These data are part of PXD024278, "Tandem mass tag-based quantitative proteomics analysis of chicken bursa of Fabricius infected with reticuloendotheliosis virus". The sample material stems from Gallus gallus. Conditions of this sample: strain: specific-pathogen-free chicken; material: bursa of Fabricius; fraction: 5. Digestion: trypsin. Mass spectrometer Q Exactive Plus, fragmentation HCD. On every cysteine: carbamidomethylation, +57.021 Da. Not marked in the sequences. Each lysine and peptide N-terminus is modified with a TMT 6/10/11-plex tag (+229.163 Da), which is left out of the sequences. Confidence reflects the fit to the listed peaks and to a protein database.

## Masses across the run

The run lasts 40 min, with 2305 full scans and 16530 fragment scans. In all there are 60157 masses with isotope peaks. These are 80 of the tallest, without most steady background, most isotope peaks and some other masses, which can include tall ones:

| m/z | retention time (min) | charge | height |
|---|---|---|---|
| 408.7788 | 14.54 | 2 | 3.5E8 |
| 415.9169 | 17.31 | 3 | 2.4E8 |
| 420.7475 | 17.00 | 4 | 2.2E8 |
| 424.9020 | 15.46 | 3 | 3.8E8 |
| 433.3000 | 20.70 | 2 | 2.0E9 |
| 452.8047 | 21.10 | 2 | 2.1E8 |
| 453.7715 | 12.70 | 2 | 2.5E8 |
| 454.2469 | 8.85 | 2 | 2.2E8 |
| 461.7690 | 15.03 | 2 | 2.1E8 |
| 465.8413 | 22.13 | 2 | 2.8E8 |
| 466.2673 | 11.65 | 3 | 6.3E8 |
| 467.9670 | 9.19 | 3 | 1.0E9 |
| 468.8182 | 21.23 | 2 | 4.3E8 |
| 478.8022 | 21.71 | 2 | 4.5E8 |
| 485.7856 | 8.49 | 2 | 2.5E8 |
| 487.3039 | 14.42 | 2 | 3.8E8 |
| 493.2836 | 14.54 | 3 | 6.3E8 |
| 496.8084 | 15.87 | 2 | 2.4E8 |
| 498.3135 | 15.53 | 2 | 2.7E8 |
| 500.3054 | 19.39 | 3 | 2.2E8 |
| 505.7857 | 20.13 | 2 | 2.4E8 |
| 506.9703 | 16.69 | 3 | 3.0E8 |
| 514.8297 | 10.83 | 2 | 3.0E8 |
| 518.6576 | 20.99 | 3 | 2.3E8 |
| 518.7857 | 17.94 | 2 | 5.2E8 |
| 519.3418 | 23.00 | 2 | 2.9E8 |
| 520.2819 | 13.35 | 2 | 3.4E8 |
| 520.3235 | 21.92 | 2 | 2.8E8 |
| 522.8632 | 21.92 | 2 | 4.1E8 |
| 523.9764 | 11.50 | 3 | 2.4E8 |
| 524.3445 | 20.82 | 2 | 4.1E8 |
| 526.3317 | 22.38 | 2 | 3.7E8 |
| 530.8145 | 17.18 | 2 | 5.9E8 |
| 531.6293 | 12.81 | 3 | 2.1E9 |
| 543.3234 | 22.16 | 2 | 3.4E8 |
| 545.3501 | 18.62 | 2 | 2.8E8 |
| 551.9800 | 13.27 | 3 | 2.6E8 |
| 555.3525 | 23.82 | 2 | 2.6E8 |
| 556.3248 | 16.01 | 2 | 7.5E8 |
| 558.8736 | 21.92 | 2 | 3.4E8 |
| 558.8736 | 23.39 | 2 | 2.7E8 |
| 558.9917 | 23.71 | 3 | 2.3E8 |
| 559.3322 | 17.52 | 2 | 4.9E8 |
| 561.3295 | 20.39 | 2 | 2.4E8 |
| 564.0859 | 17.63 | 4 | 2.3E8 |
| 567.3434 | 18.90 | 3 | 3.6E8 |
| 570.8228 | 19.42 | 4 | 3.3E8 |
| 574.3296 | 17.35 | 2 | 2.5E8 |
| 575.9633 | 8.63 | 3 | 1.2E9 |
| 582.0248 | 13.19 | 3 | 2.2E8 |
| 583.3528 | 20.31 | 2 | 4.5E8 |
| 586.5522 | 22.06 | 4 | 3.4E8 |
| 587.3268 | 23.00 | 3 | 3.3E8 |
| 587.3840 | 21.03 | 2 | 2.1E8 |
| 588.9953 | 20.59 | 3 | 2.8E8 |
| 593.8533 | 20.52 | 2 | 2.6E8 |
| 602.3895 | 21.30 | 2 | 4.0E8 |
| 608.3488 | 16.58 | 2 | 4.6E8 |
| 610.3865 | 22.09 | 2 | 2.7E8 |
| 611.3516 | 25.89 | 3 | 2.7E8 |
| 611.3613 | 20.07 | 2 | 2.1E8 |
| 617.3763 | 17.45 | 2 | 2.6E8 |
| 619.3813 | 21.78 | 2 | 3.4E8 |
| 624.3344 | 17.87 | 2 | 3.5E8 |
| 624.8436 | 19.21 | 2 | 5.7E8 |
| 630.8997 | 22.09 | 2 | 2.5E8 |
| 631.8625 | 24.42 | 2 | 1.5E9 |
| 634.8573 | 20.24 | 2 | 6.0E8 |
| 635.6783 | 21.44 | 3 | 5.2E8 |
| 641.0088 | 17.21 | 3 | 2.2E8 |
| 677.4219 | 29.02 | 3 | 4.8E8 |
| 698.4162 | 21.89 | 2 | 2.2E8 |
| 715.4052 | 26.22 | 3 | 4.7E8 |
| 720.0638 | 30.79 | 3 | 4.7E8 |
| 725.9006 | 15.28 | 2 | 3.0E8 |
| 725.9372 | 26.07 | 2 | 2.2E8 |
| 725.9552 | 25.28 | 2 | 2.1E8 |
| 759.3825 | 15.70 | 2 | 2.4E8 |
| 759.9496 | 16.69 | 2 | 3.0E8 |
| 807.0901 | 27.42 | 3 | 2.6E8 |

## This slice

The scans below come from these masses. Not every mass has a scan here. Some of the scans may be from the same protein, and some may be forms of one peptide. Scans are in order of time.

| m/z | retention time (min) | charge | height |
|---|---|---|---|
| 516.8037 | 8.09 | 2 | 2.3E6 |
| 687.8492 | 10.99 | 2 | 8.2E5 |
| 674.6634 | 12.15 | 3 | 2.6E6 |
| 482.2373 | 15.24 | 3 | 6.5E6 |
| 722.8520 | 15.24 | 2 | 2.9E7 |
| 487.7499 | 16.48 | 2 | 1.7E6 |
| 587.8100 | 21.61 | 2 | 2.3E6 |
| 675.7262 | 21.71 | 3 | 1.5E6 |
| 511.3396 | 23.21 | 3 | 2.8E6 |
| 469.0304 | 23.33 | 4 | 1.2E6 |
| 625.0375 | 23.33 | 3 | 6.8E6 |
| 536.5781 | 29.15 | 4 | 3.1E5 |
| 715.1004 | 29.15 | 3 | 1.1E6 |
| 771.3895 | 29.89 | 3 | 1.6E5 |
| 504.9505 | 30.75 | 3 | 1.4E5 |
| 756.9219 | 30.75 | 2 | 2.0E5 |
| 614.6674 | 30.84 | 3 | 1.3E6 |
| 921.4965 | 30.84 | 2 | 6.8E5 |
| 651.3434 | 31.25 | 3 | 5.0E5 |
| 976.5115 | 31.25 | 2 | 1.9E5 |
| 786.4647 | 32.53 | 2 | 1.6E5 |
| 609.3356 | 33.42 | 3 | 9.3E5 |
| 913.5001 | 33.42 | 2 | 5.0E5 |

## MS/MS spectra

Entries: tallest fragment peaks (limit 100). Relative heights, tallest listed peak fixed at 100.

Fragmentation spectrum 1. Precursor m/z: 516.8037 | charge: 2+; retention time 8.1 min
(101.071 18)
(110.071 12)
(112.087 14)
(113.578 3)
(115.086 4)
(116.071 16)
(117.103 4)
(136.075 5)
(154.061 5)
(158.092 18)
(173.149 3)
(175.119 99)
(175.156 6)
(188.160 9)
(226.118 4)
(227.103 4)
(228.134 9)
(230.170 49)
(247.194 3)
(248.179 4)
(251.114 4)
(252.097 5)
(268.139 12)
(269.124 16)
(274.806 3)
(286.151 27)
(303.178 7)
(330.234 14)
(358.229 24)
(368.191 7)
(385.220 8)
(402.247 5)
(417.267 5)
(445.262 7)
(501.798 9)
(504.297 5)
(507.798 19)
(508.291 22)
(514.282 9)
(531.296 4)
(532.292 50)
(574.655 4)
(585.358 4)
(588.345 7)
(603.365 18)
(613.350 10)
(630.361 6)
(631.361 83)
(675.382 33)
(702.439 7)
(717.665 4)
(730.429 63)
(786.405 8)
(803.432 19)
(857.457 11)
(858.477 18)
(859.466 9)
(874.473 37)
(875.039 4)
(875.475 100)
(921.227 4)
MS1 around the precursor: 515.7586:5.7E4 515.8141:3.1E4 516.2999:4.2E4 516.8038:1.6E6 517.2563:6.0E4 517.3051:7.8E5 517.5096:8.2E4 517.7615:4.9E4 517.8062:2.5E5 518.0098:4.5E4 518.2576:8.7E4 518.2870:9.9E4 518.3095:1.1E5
Call: QSSVVQR [almost certain, 99%]
Ions assigned: {"y1": 175.119, "b4": 631.361, "b5": 730.429, "b3": 532.292, "whole tag": 230.170, "y6": 675.382, "y2-NH3": 286.151, "b1": 358.229, "precursor-NH3(2+)": 508.291, "precursor-H2O(2+)": 507.798, "Imm-Q": 101.071, "a4": 603.365, "y1-NH3": 158.092, "Imm-R-NH3": 112.087, "a1": 330.234, "b4-H2O": 613.350, "internal VQ": 228.134, "b3-H2O": 514.282, "y3-NH3": 385.220, "a5": 702.439, "y2": 303.178, "b2": 445.262, "y5": 588.345, "a3": 504.297, "y3": 402.247, "a2": 417.267}

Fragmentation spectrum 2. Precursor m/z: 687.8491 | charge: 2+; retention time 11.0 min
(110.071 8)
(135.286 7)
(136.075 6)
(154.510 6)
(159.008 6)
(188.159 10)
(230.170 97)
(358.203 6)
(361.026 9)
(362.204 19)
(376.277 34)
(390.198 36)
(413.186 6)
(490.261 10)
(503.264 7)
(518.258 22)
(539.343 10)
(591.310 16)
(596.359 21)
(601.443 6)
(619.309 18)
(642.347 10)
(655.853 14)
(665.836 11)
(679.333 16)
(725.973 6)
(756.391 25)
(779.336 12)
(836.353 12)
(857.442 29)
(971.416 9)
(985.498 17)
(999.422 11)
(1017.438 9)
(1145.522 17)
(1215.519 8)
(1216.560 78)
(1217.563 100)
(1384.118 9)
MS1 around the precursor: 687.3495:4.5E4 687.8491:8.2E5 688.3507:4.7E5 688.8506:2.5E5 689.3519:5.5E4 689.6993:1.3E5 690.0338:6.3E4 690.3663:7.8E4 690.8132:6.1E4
Call: CQTCGYK [almost certain, 99%]
Ions assigned: {"whole tag": 230.170, "b1": 390.198, "y1": 376.277, "y5": 857.442, "y4": 756.391, "b2": 518.258, "y3": 596.359, "a1": 362.204, "b3": 619.309, "y6": 985.498, "a3": 591.310, "precursor-NH3(2+)": 679.333, "b4": 779.336, "b5": 836.353, "b6": 999.422, "a2": 490.261, "y2": 539.343, "Imm-Y": 136.075}

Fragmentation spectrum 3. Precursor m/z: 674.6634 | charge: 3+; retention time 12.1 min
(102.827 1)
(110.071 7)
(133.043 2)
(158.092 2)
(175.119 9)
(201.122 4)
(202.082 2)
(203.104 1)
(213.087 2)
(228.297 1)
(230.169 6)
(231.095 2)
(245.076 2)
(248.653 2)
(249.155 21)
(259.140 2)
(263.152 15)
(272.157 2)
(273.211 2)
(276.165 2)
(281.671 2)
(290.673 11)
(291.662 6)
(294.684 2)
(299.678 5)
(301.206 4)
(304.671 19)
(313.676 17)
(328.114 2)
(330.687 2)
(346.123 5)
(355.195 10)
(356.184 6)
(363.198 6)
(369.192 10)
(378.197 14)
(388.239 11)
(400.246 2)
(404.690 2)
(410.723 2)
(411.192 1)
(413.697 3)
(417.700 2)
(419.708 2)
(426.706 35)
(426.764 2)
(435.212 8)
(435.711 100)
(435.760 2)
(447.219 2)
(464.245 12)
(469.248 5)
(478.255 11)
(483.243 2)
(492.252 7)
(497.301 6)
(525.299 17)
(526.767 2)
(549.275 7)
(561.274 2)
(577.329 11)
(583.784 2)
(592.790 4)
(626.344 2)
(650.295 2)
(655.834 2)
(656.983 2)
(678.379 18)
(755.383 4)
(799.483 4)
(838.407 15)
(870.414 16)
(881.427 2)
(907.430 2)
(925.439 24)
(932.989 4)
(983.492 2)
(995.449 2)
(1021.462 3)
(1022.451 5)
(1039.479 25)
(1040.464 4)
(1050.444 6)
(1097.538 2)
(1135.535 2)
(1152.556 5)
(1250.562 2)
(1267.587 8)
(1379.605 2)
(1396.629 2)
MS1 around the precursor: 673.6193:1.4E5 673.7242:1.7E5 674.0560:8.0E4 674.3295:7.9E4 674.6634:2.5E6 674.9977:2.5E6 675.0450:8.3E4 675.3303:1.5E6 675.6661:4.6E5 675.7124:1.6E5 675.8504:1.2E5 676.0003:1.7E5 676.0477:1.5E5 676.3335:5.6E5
Call: ASHTEDINSCTLTSTR [almost certain, 99%]
Ions assigned: {"b6(2+)": 435.711, "b6-H2O(2+)": 426.706, "y9": 1039.479, "y8": 925.439, "b4-H2O(2+)": 304.671, "y6": 678.379, "b4(2+)": 313.676, "b3": 525.299, "b6": 870.414, "y7": 838.407, "b3(2+)": 263.152, "b5(2+)": 378.197, "y4": 464.245, "b2": 388.239, "y5": 577.329, "b5-H2O(2+)": 369.192, "y1": 175.119, "y11": 1267.587, "b7(2+)": 492.252, "Imm-H": 110.071, "b8(2+)": 549.275, "a3": 497.301, "whole tag": 230.169, "y3": 363.198, "y10": 1152.556, "y9-NH3": 1022.451, "internal TED": 346.123, "b1": 301.206, "b5": 755.383, "b9(2+)": 592.790, "y9-H2O": 1021.462, "a1": 273.211, "b9-H2O(2+)": 583.784, "y11-NH3": 1250.562, "y8-H2O": 907.430, "b4": 626.344, "y12": 1396.629, "internal TE": 231.095, "y1-NH3": 158.092, "y10-NH3": 1135.535, "internal TED-H2O": 328.114, "y12-NH3": 1379.605, "internal NS": 202.082, "b8": 1097.538, "b7": 983.492, "b7-H2O(2+)": 483.243, "Imm-C(cam)": 133.043, "y6-H2O(2+)": 330.687, "internal ED": 245.076, "internal TE-H2O": 213.087, "y2-NH3": 259.140, "y4-NH3": 447.219, "y7(2+)": 419.708, "y2": 276.165, "y7-NH3(2+)": 411.192, "internal TE-CO": 203.104}

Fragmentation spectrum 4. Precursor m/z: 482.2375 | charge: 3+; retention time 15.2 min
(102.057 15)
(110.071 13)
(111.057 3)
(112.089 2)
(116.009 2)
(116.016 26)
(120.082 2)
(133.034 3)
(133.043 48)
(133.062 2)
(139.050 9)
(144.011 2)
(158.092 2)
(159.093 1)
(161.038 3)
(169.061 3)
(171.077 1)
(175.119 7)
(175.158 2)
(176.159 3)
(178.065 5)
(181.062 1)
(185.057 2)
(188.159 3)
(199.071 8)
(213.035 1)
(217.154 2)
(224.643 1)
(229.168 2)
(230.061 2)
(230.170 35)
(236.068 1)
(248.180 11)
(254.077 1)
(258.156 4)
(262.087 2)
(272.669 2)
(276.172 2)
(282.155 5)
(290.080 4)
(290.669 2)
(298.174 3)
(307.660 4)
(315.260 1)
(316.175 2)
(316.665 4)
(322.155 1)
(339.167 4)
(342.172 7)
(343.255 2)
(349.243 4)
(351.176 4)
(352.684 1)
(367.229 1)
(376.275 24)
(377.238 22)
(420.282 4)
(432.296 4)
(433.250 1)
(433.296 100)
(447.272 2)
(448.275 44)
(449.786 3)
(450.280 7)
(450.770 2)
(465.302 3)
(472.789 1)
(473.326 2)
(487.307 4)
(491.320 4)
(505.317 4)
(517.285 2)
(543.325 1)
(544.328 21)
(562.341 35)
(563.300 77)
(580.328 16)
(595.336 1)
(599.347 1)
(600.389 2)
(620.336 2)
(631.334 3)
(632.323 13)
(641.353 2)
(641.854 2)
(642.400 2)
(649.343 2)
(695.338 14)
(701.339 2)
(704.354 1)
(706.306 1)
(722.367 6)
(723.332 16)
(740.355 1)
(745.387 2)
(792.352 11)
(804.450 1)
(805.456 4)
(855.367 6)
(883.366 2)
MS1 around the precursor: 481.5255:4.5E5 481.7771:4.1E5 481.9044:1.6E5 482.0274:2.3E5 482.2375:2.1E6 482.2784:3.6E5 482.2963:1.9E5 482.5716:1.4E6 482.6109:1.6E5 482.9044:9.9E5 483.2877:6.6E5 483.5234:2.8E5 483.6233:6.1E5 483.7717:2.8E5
Call: FADCCEGK [almost certain, 99%]
Ions assigned: {"y2": 433.296, "b3": 563.300, "Imm-C(cam)": 133.043, "b2": 448.275, "y3": 562.341, "whole tag": 230.170, "y1": 376.275, "b1": 377.238, "y3-H2O": 544.328, "b4": 723.332, "a4": 695.338, "y4": 722.367, "a5": 855.367, "a2": 420.282, "a1": 349.243, "internal CE": 290.080, "b5": 883.366, "y2(2+)": 217.154, "internal CE-CO": 262.087, "Imm-F": 120.082, "y3-H2O(2+)": 272.669, "y4-H2O": 704.354, "y4-H2O(2+)": 352.684}

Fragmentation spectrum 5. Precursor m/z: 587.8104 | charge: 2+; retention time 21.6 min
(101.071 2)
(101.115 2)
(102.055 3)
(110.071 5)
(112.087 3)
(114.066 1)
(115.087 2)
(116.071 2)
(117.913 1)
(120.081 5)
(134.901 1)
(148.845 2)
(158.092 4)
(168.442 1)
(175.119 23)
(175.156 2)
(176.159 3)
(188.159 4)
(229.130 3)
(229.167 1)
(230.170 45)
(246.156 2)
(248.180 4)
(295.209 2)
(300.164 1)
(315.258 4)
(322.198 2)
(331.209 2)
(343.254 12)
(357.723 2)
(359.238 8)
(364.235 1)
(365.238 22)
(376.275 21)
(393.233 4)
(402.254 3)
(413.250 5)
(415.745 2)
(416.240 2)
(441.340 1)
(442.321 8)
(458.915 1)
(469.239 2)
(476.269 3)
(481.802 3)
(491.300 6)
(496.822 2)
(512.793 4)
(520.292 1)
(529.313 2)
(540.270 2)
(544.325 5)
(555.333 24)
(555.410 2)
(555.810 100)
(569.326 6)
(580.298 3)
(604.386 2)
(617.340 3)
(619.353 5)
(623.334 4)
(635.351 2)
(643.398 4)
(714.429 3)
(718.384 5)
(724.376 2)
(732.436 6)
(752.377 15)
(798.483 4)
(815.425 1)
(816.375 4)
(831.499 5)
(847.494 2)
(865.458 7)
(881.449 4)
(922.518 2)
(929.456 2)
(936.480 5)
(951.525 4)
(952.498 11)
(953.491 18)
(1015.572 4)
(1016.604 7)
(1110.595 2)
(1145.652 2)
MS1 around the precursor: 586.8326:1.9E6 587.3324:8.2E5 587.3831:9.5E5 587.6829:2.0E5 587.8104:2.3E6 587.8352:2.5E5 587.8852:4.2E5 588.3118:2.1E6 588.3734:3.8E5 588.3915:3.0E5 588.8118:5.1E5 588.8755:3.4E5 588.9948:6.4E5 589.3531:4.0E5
Call: YM(ox)FELAR [highly likely, 95%]
Ions assigned: {"precursor-CH4SO(2+)": 555.810, "whole tag": 230.170, "y1": 175.119, "a1": 365.238, "b4-CH4SO": 752.377, "y3": 359.238, "Imm-F": 120.081, "y6-CH4SO": 718.384, "y1-NH3": 158.092, "b4": 816.375, "b1": 393.233, "b3-CH4SO": 623.334, "Imm-R-NH3": 112.087, "y5-H2O": 617.340, "b2-CH4SO": 476.269, "y2-NH3": 229.130, "Imm-E": 102.055, "y2": 246.156, "y5": 635.351, "b5": 929.456, "b2": 540.270}

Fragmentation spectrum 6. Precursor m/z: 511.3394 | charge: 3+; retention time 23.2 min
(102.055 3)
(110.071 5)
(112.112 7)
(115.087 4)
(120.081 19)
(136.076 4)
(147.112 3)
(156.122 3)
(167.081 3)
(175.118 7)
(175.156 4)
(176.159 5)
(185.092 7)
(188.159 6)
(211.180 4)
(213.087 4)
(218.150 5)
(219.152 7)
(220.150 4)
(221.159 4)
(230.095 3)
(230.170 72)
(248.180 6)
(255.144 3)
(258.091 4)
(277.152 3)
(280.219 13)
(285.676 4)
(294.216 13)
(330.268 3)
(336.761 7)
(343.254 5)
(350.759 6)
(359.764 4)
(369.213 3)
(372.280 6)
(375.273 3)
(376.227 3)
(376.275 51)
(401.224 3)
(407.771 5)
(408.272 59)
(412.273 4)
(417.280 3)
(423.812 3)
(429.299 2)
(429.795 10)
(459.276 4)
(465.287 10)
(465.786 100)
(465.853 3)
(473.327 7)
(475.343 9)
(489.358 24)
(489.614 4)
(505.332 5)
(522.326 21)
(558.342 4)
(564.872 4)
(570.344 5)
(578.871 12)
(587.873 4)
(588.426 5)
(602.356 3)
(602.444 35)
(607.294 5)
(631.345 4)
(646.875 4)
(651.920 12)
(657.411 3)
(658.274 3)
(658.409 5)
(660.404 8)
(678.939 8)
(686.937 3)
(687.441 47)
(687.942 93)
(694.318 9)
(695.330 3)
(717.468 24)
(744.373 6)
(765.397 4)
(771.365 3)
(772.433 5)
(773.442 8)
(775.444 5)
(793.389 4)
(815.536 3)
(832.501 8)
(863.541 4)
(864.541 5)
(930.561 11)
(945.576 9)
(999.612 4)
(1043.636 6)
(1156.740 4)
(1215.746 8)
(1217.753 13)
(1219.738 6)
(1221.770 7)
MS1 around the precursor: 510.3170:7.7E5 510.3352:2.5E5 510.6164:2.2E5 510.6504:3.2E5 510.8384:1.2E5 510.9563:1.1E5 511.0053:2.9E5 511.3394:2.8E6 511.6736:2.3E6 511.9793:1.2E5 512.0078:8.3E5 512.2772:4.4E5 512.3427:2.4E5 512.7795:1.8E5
Call: KDIDILK [more likely than not, 75%]; alternatively KDLDLLK [less likely, 15%]
These differ only by I and L, which have the same mass.
Ions assigned, assuming the first: {"b4(2+)": 465.786, "whole tag": 230.170, "b3(2+)": 408.272, "y1": 376.275, "y3": 602.444, "y4": 717.468, "y2": 489.358, "b5(2+)": 522.326, "b1(2+)": 294.216, "b6(2+)": 578.871, "b4": 930.561, "y6": 945.576, "b5": 1043.636, "precursor-H2O(3+)": 505.332, "b6": 1156.740, "b3": 815.536}

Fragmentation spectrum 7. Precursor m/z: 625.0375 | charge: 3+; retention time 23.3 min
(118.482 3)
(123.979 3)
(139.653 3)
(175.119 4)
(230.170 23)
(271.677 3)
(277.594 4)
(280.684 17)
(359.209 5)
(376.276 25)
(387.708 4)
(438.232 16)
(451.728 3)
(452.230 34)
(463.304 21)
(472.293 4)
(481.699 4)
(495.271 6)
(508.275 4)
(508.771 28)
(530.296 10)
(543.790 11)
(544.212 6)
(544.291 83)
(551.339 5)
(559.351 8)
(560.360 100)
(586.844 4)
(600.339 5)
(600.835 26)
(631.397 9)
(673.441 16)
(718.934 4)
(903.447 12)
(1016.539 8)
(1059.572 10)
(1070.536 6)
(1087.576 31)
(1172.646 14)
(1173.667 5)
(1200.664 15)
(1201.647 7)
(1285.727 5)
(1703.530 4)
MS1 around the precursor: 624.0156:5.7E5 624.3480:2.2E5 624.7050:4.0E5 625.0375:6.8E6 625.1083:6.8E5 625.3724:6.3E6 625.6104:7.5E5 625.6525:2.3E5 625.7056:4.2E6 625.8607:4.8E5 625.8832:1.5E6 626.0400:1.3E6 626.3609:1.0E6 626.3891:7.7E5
Call: RVCEEIAIIPSK [almost certain, 99%]
Ions assigned: {"y3": 560.360, "b7(2+)": 544.291, "b5(2+)": 452.230, "b7": 1087.576, "b6(2+)": 508.771, "b8(2+)": 600.835, "y1": 376.276, "whole tag": 230.170, "y2": 463.304, "y3(2+)": 280.684, "y4": 673.441, "b8": 1200.664, "b5": 903.447, "b6": 1016.539, "b7-NH3": 1070.536, "b4(2+)": 387.708, "y3-H2O(2+)": 271.677}

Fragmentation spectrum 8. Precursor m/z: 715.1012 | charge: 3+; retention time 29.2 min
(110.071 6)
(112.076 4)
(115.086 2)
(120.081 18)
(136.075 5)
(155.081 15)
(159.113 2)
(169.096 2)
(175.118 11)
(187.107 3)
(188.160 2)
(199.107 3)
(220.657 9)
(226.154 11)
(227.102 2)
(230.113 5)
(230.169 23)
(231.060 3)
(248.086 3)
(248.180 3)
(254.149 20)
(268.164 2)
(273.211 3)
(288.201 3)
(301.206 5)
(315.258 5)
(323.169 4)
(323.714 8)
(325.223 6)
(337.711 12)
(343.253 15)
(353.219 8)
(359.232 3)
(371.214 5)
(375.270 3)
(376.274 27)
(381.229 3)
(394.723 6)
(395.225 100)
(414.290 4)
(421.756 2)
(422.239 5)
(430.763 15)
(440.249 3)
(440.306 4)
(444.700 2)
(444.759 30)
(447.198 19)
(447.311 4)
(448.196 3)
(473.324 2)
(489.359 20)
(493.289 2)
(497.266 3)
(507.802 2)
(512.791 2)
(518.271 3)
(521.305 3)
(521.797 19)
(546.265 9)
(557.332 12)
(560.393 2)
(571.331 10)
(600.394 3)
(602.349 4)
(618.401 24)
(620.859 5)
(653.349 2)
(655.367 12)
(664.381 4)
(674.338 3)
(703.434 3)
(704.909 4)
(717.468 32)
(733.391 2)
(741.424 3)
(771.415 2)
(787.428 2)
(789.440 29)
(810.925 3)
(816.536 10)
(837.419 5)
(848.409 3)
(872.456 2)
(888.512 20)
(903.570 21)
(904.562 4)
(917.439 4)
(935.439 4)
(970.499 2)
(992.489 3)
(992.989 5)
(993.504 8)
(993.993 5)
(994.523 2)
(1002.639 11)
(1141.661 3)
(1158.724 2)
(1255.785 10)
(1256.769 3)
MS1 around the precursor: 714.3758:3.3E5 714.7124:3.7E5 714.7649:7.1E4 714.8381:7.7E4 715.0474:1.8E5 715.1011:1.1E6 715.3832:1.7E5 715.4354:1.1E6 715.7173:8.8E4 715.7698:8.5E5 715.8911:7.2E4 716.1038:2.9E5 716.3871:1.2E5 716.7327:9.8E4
Call: LPPHDVPGVVSVVELK [almost certain, 99%]
Ions assigned: {"b5(2+)": 395.225, "y4": 717.468, "b6(2+)": 444.759, "b5": 789.440, "y1": 376.274, "y3": 618.401, "whole tag": 230.169, "y6": 903.570, "y2": 489.359, "b6": 888.512, "internal VPG": 254.149, "internal PPHD": 447.198, "b8(2+)": 521.797, "b1": 343.253, "internal PG": 155.081, "b4(2+)": 337.711, "y7": 1002.639, "y5": 816.536, "y10": 1255.785, "b9(2+)": 571.331, "internal PPHDV": 546.265, "internal VPGV": 353.219, "Imm-H": 110.071, "b10(2+)": 620.859, "a1": 315.258, "b11(2+)": 664.381, "b12-H2O(2+)": 704.909, "b2": 440.306, "y3-H2O": 600.394, "internal PGVVS": 440.249, "internal VS": 187.107, "b9": 1141.661, "internal VS-H2O": 169.096, "b7(2+)": 493.289, "internal VS-CO": 159.113, "b8-H2O(2+)": 512.791, "y9": 1158.724}

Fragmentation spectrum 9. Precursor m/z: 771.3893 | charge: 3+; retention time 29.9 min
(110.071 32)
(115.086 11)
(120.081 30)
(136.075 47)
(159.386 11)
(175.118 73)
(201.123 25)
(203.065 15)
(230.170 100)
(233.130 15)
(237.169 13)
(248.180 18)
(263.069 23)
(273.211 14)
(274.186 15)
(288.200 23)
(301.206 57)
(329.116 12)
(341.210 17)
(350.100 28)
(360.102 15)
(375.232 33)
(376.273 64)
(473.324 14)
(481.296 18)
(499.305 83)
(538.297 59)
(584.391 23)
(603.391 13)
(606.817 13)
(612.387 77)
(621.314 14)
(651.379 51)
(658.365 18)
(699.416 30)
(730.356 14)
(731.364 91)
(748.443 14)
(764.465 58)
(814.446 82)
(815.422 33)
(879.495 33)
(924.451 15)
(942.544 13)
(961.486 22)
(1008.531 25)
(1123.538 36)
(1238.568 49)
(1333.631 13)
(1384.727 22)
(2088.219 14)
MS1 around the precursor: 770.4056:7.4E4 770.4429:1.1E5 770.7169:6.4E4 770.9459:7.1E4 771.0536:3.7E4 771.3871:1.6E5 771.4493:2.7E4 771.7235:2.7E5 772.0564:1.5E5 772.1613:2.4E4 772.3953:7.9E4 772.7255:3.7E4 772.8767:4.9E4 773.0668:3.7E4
Call: APTISDM(ox)LDDEDLLYTVR [almost certain, 99%]
Ions assigned: {"whole tag": 230.170, "b3": 499.305, "b6": 814.446, "b4": 612.387, "y1": 175.118, "y4": 538.297, "y6": 764.465, "b1": 301.206, "y5": 651.379, "Imm-Y": 136.075, "y7": 879.495, "y3": 375.232, "b5": 699.416, "internal SDM(ox)": 350.100, "y8": 1008.531, "internal IS": 201.123, "a4": 584.391, "internal DM(ox)": 263.069, "b7": 961.486, "b3-H2O": 481.296, "y2": 274.186, "internal SD": 203.065, "internal DDE": 360.102, "a1": 273.211}

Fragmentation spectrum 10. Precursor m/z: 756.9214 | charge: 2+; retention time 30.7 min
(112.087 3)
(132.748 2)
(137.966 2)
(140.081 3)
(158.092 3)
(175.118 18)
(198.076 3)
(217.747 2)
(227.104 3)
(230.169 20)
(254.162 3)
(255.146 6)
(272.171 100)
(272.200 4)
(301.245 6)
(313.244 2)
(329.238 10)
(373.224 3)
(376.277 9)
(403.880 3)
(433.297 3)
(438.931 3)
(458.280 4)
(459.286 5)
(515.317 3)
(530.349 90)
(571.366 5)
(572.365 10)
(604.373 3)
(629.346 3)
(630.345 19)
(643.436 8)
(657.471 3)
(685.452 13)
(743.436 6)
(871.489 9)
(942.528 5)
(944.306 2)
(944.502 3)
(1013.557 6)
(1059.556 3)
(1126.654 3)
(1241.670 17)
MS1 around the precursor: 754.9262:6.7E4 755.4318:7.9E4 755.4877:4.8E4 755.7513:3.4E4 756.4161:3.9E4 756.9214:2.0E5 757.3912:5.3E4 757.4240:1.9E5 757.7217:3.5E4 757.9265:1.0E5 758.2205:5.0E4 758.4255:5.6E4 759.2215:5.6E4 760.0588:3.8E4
Call: VWDLQAALDPR [almost certain, 99%]
Ions assigned: {"y2": 272.171, "whole tag": 230.169, "b3": 630.345, "y1": 175.118, "b9": 1241.670, "b1": 329.238, "b5": 871.489, "y2-NH3": 255.146, "a1": 301.245, "b7": 1013.557, "b4": 743.436, "b6": 942.528, "Imm-R-NH3": 112.087, "b8": 1126.654, "b2": 515.317, "y1-NH3": 158.092, "y2-H2O": 254.162}

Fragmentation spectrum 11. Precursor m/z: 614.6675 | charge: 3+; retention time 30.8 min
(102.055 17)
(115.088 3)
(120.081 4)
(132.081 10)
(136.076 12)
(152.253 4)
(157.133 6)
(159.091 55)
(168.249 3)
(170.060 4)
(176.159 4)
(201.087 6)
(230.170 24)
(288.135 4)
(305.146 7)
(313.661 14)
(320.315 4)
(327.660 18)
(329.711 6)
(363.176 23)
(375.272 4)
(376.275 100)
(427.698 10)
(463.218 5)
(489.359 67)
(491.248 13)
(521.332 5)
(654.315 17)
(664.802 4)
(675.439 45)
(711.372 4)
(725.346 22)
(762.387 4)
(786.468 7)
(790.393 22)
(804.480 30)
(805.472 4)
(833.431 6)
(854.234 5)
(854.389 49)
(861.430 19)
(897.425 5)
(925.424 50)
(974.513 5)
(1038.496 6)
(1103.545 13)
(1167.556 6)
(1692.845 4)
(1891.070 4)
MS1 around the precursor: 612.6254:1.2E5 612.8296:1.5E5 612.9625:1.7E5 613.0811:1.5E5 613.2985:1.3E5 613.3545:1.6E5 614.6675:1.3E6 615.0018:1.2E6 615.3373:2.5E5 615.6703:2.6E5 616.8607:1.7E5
Call: M(ox)NYAEAIEWLK [almost certain, 99%]
Ions assigned: {"y1": 376.275, "y2": 489.359, "Imm-W": 159.091, "b6": 925.424, "b5": 854.389, "y3": 675.439, "y4": 804.480, "whole tag": 230.170, "b5-CH4SO": 790.393, "b4": 725.346, "b6-CH4SO": 861.430, "b3": 654.315, "Imm-E": 102.055, "b2": 491.248, "Imm-Y": 136.076, "y4-H2O": 786.468, "internal AE": 201.087, "b8": 1167.556, "y3-NH3(2+)": 329.711, "b7-CH4SO": 974.513}

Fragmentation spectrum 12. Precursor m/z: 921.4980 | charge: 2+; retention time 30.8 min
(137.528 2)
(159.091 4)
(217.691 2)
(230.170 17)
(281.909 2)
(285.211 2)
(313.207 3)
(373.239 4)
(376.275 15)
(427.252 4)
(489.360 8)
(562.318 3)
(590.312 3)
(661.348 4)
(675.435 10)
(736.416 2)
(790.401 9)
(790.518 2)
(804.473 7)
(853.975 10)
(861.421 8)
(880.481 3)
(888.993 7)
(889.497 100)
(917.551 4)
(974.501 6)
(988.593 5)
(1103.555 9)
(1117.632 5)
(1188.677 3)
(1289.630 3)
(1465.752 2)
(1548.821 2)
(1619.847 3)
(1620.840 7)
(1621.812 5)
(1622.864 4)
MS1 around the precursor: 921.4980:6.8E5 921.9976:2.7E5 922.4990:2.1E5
Same neutral mass as scan 11, at another charge and at about the same time. The peaks in common include scan 11's y1, y2, y3 and y4.
Call: M(ox)NYAEAIEWLK [almost certain, 99%]
Ions assigned: {"precursor-CH4SO(2+)": 889.497, "whole tag": 230.170, "y1": 376.275, "y3": 675.435, "b8-CH4SO": 1103.555, "y2": 489.360, "b6-CH4SO": 861.421, "y4": 804.473, "b7-CH4SO": 974.501, "y6": 988.593, "y7": 1117.632, "y5": 917.551, "b4-CH4SO": 661.348, "Imm-W": 159.091, "y8": 1188.677, "b3-CH4SO": 590.312, "b9-CH4SO": 1289.630, "y10": 1465.752}

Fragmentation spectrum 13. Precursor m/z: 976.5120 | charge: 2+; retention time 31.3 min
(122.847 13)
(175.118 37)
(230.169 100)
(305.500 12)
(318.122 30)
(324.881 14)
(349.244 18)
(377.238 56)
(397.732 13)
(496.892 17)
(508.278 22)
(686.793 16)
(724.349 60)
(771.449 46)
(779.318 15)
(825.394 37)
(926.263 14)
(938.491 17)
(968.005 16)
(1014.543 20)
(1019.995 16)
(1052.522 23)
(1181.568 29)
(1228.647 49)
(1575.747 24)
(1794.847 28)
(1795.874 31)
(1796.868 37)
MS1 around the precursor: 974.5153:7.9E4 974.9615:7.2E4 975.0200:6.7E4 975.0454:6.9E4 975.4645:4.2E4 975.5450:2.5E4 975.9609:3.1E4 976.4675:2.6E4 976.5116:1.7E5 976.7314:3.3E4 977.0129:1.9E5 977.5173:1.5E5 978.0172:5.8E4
Call: FMTDTINEPILLCR [almost certain, 99%]
Ions assigned: {"whole tag": 230.169, "b4": 724.349, "b1": 377.238, "y6": 771.449, "y1": 175.118, "b5": 825.394, "y2-NH3": 318.122, "b8": 1181.568, "b7": 1052.522, "b2": 508.278, "y8": 1014.543, "a1": 349.244, "b6": 938.491, "precursor-NH3(2+)": 968.005}

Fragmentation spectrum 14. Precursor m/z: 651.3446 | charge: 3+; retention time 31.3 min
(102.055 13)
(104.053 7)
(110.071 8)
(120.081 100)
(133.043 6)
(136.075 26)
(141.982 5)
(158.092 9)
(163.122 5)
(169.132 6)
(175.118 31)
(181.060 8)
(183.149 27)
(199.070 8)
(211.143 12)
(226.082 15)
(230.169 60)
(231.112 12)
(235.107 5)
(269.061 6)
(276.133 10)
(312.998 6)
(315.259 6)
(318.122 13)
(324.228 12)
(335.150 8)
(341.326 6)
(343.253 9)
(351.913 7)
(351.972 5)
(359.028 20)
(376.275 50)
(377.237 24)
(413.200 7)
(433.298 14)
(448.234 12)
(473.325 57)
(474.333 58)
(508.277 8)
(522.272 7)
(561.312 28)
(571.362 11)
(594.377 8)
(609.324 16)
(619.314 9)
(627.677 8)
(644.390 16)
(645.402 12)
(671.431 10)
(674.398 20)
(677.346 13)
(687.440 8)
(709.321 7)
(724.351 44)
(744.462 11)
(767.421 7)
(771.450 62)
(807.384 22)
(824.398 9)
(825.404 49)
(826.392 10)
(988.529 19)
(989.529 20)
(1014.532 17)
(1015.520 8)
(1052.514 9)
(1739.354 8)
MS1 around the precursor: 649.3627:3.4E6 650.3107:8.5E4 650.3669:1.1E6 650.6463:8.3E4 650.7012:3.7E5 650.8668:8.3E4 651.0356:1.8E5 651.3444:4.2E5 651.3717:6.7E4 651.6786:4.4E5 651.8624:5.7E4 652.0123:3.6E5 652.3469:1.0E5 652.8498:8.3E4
The same neutral mass as scan 13, at another charge and at about the same time. The peaks in common include that scan's b1, b2, b4, b5, b7, y1, y6 and y8.
Call: FMTDTINEPILLCR [almost certain, 99%]
Ions assigned: {"Imm-F": 120.081, "y6": 771.450, "whole tag": 230.169, "b5": 825.404, "b4": 724.351, "y1": 175.118, "y4": 561.312, "internal PI-CO": 183.149, "b1": 377.237, "b5-H2O": 807.384, "y5": 674.398, "y8": 1014.532, "b3": 609.324, "Imm-E": 102.055, "y2-NH3": 318.122, "internal PI": 211.143, "y3": 448.234, "internal PIL": 324.228, "y1-NH3": 158.092, "b7": 1052.514, "b2": 508.277, "y2": 335.150, "Imm-M": 104.053, "Imm-C(cam)": 133.043}

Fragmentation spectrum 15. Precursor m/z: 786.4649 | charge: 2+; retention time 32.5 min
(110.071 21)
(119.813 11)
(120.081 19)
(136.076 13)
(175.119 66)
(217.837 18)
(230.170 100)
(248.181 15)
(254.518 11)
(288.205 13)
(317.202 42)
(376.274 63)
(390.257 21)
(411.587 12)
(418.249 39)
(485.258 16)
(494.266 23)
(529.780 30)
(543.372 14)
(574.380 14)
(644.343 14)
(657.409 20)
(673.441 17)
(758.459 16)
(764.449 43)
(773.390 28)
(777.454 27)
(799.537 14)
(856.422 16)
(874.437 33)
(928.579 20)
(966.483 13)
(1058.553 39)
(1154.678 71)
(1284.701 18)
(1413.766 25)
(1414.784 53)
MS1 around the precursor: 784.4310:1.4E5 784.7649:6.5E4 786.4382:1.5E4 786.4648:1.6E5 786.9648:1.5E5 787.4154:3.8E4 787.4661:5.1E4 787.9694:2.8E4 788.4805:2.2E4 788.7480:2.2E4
Call: STPEETLALLIR [almost certain, 99%]
Ions assigned: {"whole tag": 230.170, "y10": 1154.678, "y1": 175.119, "b1": 317.202, "b8": 1058.553, "b2": 418.249, "b6": 874.437, "b5": 773.390, "precursor-H2O(2+)": 777.454, "a2": 390.257, "y8": 928.579, "b6-H2O": 856.422, "b4": 644.343, "y7": 799.537, "y2": 288.205}

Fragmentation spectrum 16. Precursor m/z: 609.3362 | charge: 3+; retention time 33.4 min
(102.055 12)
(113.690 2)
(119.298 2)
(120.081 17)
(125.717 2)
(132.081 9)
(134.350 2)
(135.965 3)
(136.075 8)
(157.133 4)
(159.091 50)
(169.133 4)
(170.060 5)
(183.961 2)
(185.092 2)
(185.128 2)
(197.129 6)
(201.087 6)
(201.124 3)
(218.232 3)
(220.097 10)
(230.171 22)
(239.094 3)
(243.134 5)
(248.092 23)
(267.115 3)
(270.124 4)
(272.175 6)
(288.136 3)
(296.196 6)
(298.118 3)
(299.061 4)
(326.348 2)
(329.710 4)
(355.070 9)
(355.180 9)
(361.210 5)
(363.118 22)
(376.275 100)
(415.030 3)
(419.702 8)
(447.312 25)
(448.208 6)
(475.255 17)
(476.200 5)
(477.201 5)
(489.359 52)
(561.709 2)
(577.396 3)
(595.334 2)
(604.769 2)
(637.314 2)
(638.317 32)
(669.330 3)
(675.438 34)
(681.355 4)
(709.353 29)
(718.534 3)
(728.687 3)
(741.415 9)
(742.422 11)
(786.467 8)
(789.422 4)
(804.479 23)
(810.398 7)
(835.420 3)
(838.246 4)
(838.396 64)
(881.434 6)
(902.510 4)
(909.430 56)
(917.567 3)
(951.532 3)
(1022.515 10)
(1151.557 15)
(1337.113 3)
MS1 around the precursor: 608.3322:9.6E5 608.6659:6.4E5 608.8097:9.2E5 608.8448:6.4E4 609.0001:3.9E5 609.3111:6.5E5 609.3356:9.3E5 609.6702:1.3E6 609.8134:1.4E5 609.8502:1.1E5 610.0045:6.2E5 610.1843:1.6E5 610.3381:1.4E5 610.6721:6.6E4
Relative to scan 11, the neutral mass is about 15.99 Da lighter. Shared peaks include that scan's y1, y2, y3 and y4. Shifted by that mass: that scan's b2 to 475.255, b3 to 638.317, b4 to 709.353, b5 to 838.396, b6 to 909.430.
Call: MNYAEAIEWLK [almost certain, 99%]
Ions assigned: {"y1": 376.275, "b5": 838.396, "b6": 909.430, "y2": 489.359, "Imm-W": 159.091, "y3": 675.438, "b3": 638.317, "b4": 709.353, "y4": 804.479, "whole tag": 230.171, "b2": 475.255, "b8": 1151.557, "Imm-E": 102.055, "b7": 1022.515, "Imm-Y": 136.075, "y4-H2O": 786.467, "a5": 810.398, "a6": 881.434, "internal AE": 201.087, "internal IE": 243.134, "b1": 361.210, "y3-NH3(2+)": 329.710, "internal AI-CO": 157.133, "a4": 681.355, "y5": 917.567, "internal AI": 185.128}

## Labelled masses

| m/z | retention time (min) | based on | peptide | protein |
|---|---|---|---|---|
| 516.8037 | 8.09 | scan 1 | QSSVVQR | NUP160 |
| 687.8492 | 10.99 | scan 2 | CQTCGYK | RAF1 (or a close relative) |
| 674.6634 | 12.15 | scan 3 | ASHTEDINSCTLTSTR | RAF1 |
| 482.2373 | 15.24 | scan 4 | FADCCEGK | Vitamin D-binding protein (A0A8V0XCT6) |
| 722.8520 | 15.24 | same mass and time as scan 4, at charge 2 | FADCCEGK | Vitamin D-binding protein (A0A8V0XCT6) |
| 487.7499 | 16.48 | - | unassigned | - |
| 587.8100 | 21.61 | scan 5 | YM(ox)FELAR | Vitamin D-binding protein (A0A8V0XCT6) |
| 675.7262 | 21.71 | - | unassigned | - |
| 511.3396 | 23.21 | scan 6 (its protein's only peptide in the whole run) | KDIDILK (I or L uncertain) | APOB (rests on one peptide) |
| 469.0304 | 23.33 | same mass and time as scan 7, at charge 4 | RVCEEIAIIPSK | RPS17 |
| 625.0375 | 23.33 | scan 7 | RVCEEIAIIPSK | RPS17 |
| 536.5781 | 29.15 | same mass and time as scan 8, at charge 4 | LPPHDVPGVVSVVELK | NUP160 |
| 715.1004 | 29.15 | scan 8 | LPPHDVPGVVSVVELK | NUP160 |
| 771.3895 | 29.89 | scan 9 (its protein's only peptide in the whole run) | APTISDM(ox)LDDEDLLYTVR | Ectodysplasin-A receptor-associated adapter protein (Q5ZJP1) (rests on one peptide) |
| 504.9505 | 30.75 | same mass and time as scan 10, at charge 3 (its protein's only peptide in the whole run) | VWDLQAALDPR | FBXW11 (rests on one peptide) |
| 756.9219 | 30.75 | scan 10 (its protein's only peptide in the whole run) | VWDLQAALDPR | FBXW11 (rests on one peptide) |
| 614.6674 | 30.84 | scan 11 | M(ox)NYAEAIEWLK | Asparagine--tRNA ligase, cytoplasmic (Q5ZK08) |
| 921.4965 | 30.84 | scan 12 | M(ox)NYAEAIEWLK | Asparagine--tRNA ligase, cytoplasmic (Q5ZK08) |
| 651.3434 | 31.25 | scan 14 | FMTDTINEPILLCR | Asparagine--tRNA ligase, cytoplasmic (Q5ZK08) |
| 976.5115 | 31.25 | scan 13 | FMTDTINEPILLCR | Asparagine--tRNA ligase, cytoplasmic (Q5ZK08) |
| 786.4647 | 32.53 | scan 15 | STPEETLALLIR | NUP160 |
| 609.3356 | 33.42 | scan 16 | MNYAEAIEWLK | Asparagine--tRNA ligase, cytoplasmic (Q5ZK08) |
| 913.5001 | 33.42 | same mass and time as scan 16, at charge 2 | MNYAEAIEWLK | Asparagine--tRNA ligase, cytoplasmic (Q5ZK08) |

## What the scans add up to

- Scans 1, 8 and 15: 3 peptides of Nucleoporin 160 (NUP160, A0A8V0ZYG0). These scans cover residues 206-228 and 1140-1151 of its 1365 residues.
- Scans 2 and 3: 2 peptides of RAF proto-oncogene serine/threonine-protein kinase (RAF1, P05625). These scans cover residues 165-171 and 628-643 of its 647 residues. 1 of the peptides could also come from a close relative.
- Scans 4 and 5: 2 peptides of Vitamin D-binding protein (GC, A0A8V0XCT6). These scans cover residues 327-334 and 377-383 of its 514 residues.
- Scans 11, 12, 13, 14 and 16: 2 peptides of Asparagine--tRNA ligase, cytoplasmic (RCJMB04_13p14, Q5ZK08). These scans cover residues 402-412 and 437-450 of its 559 residues.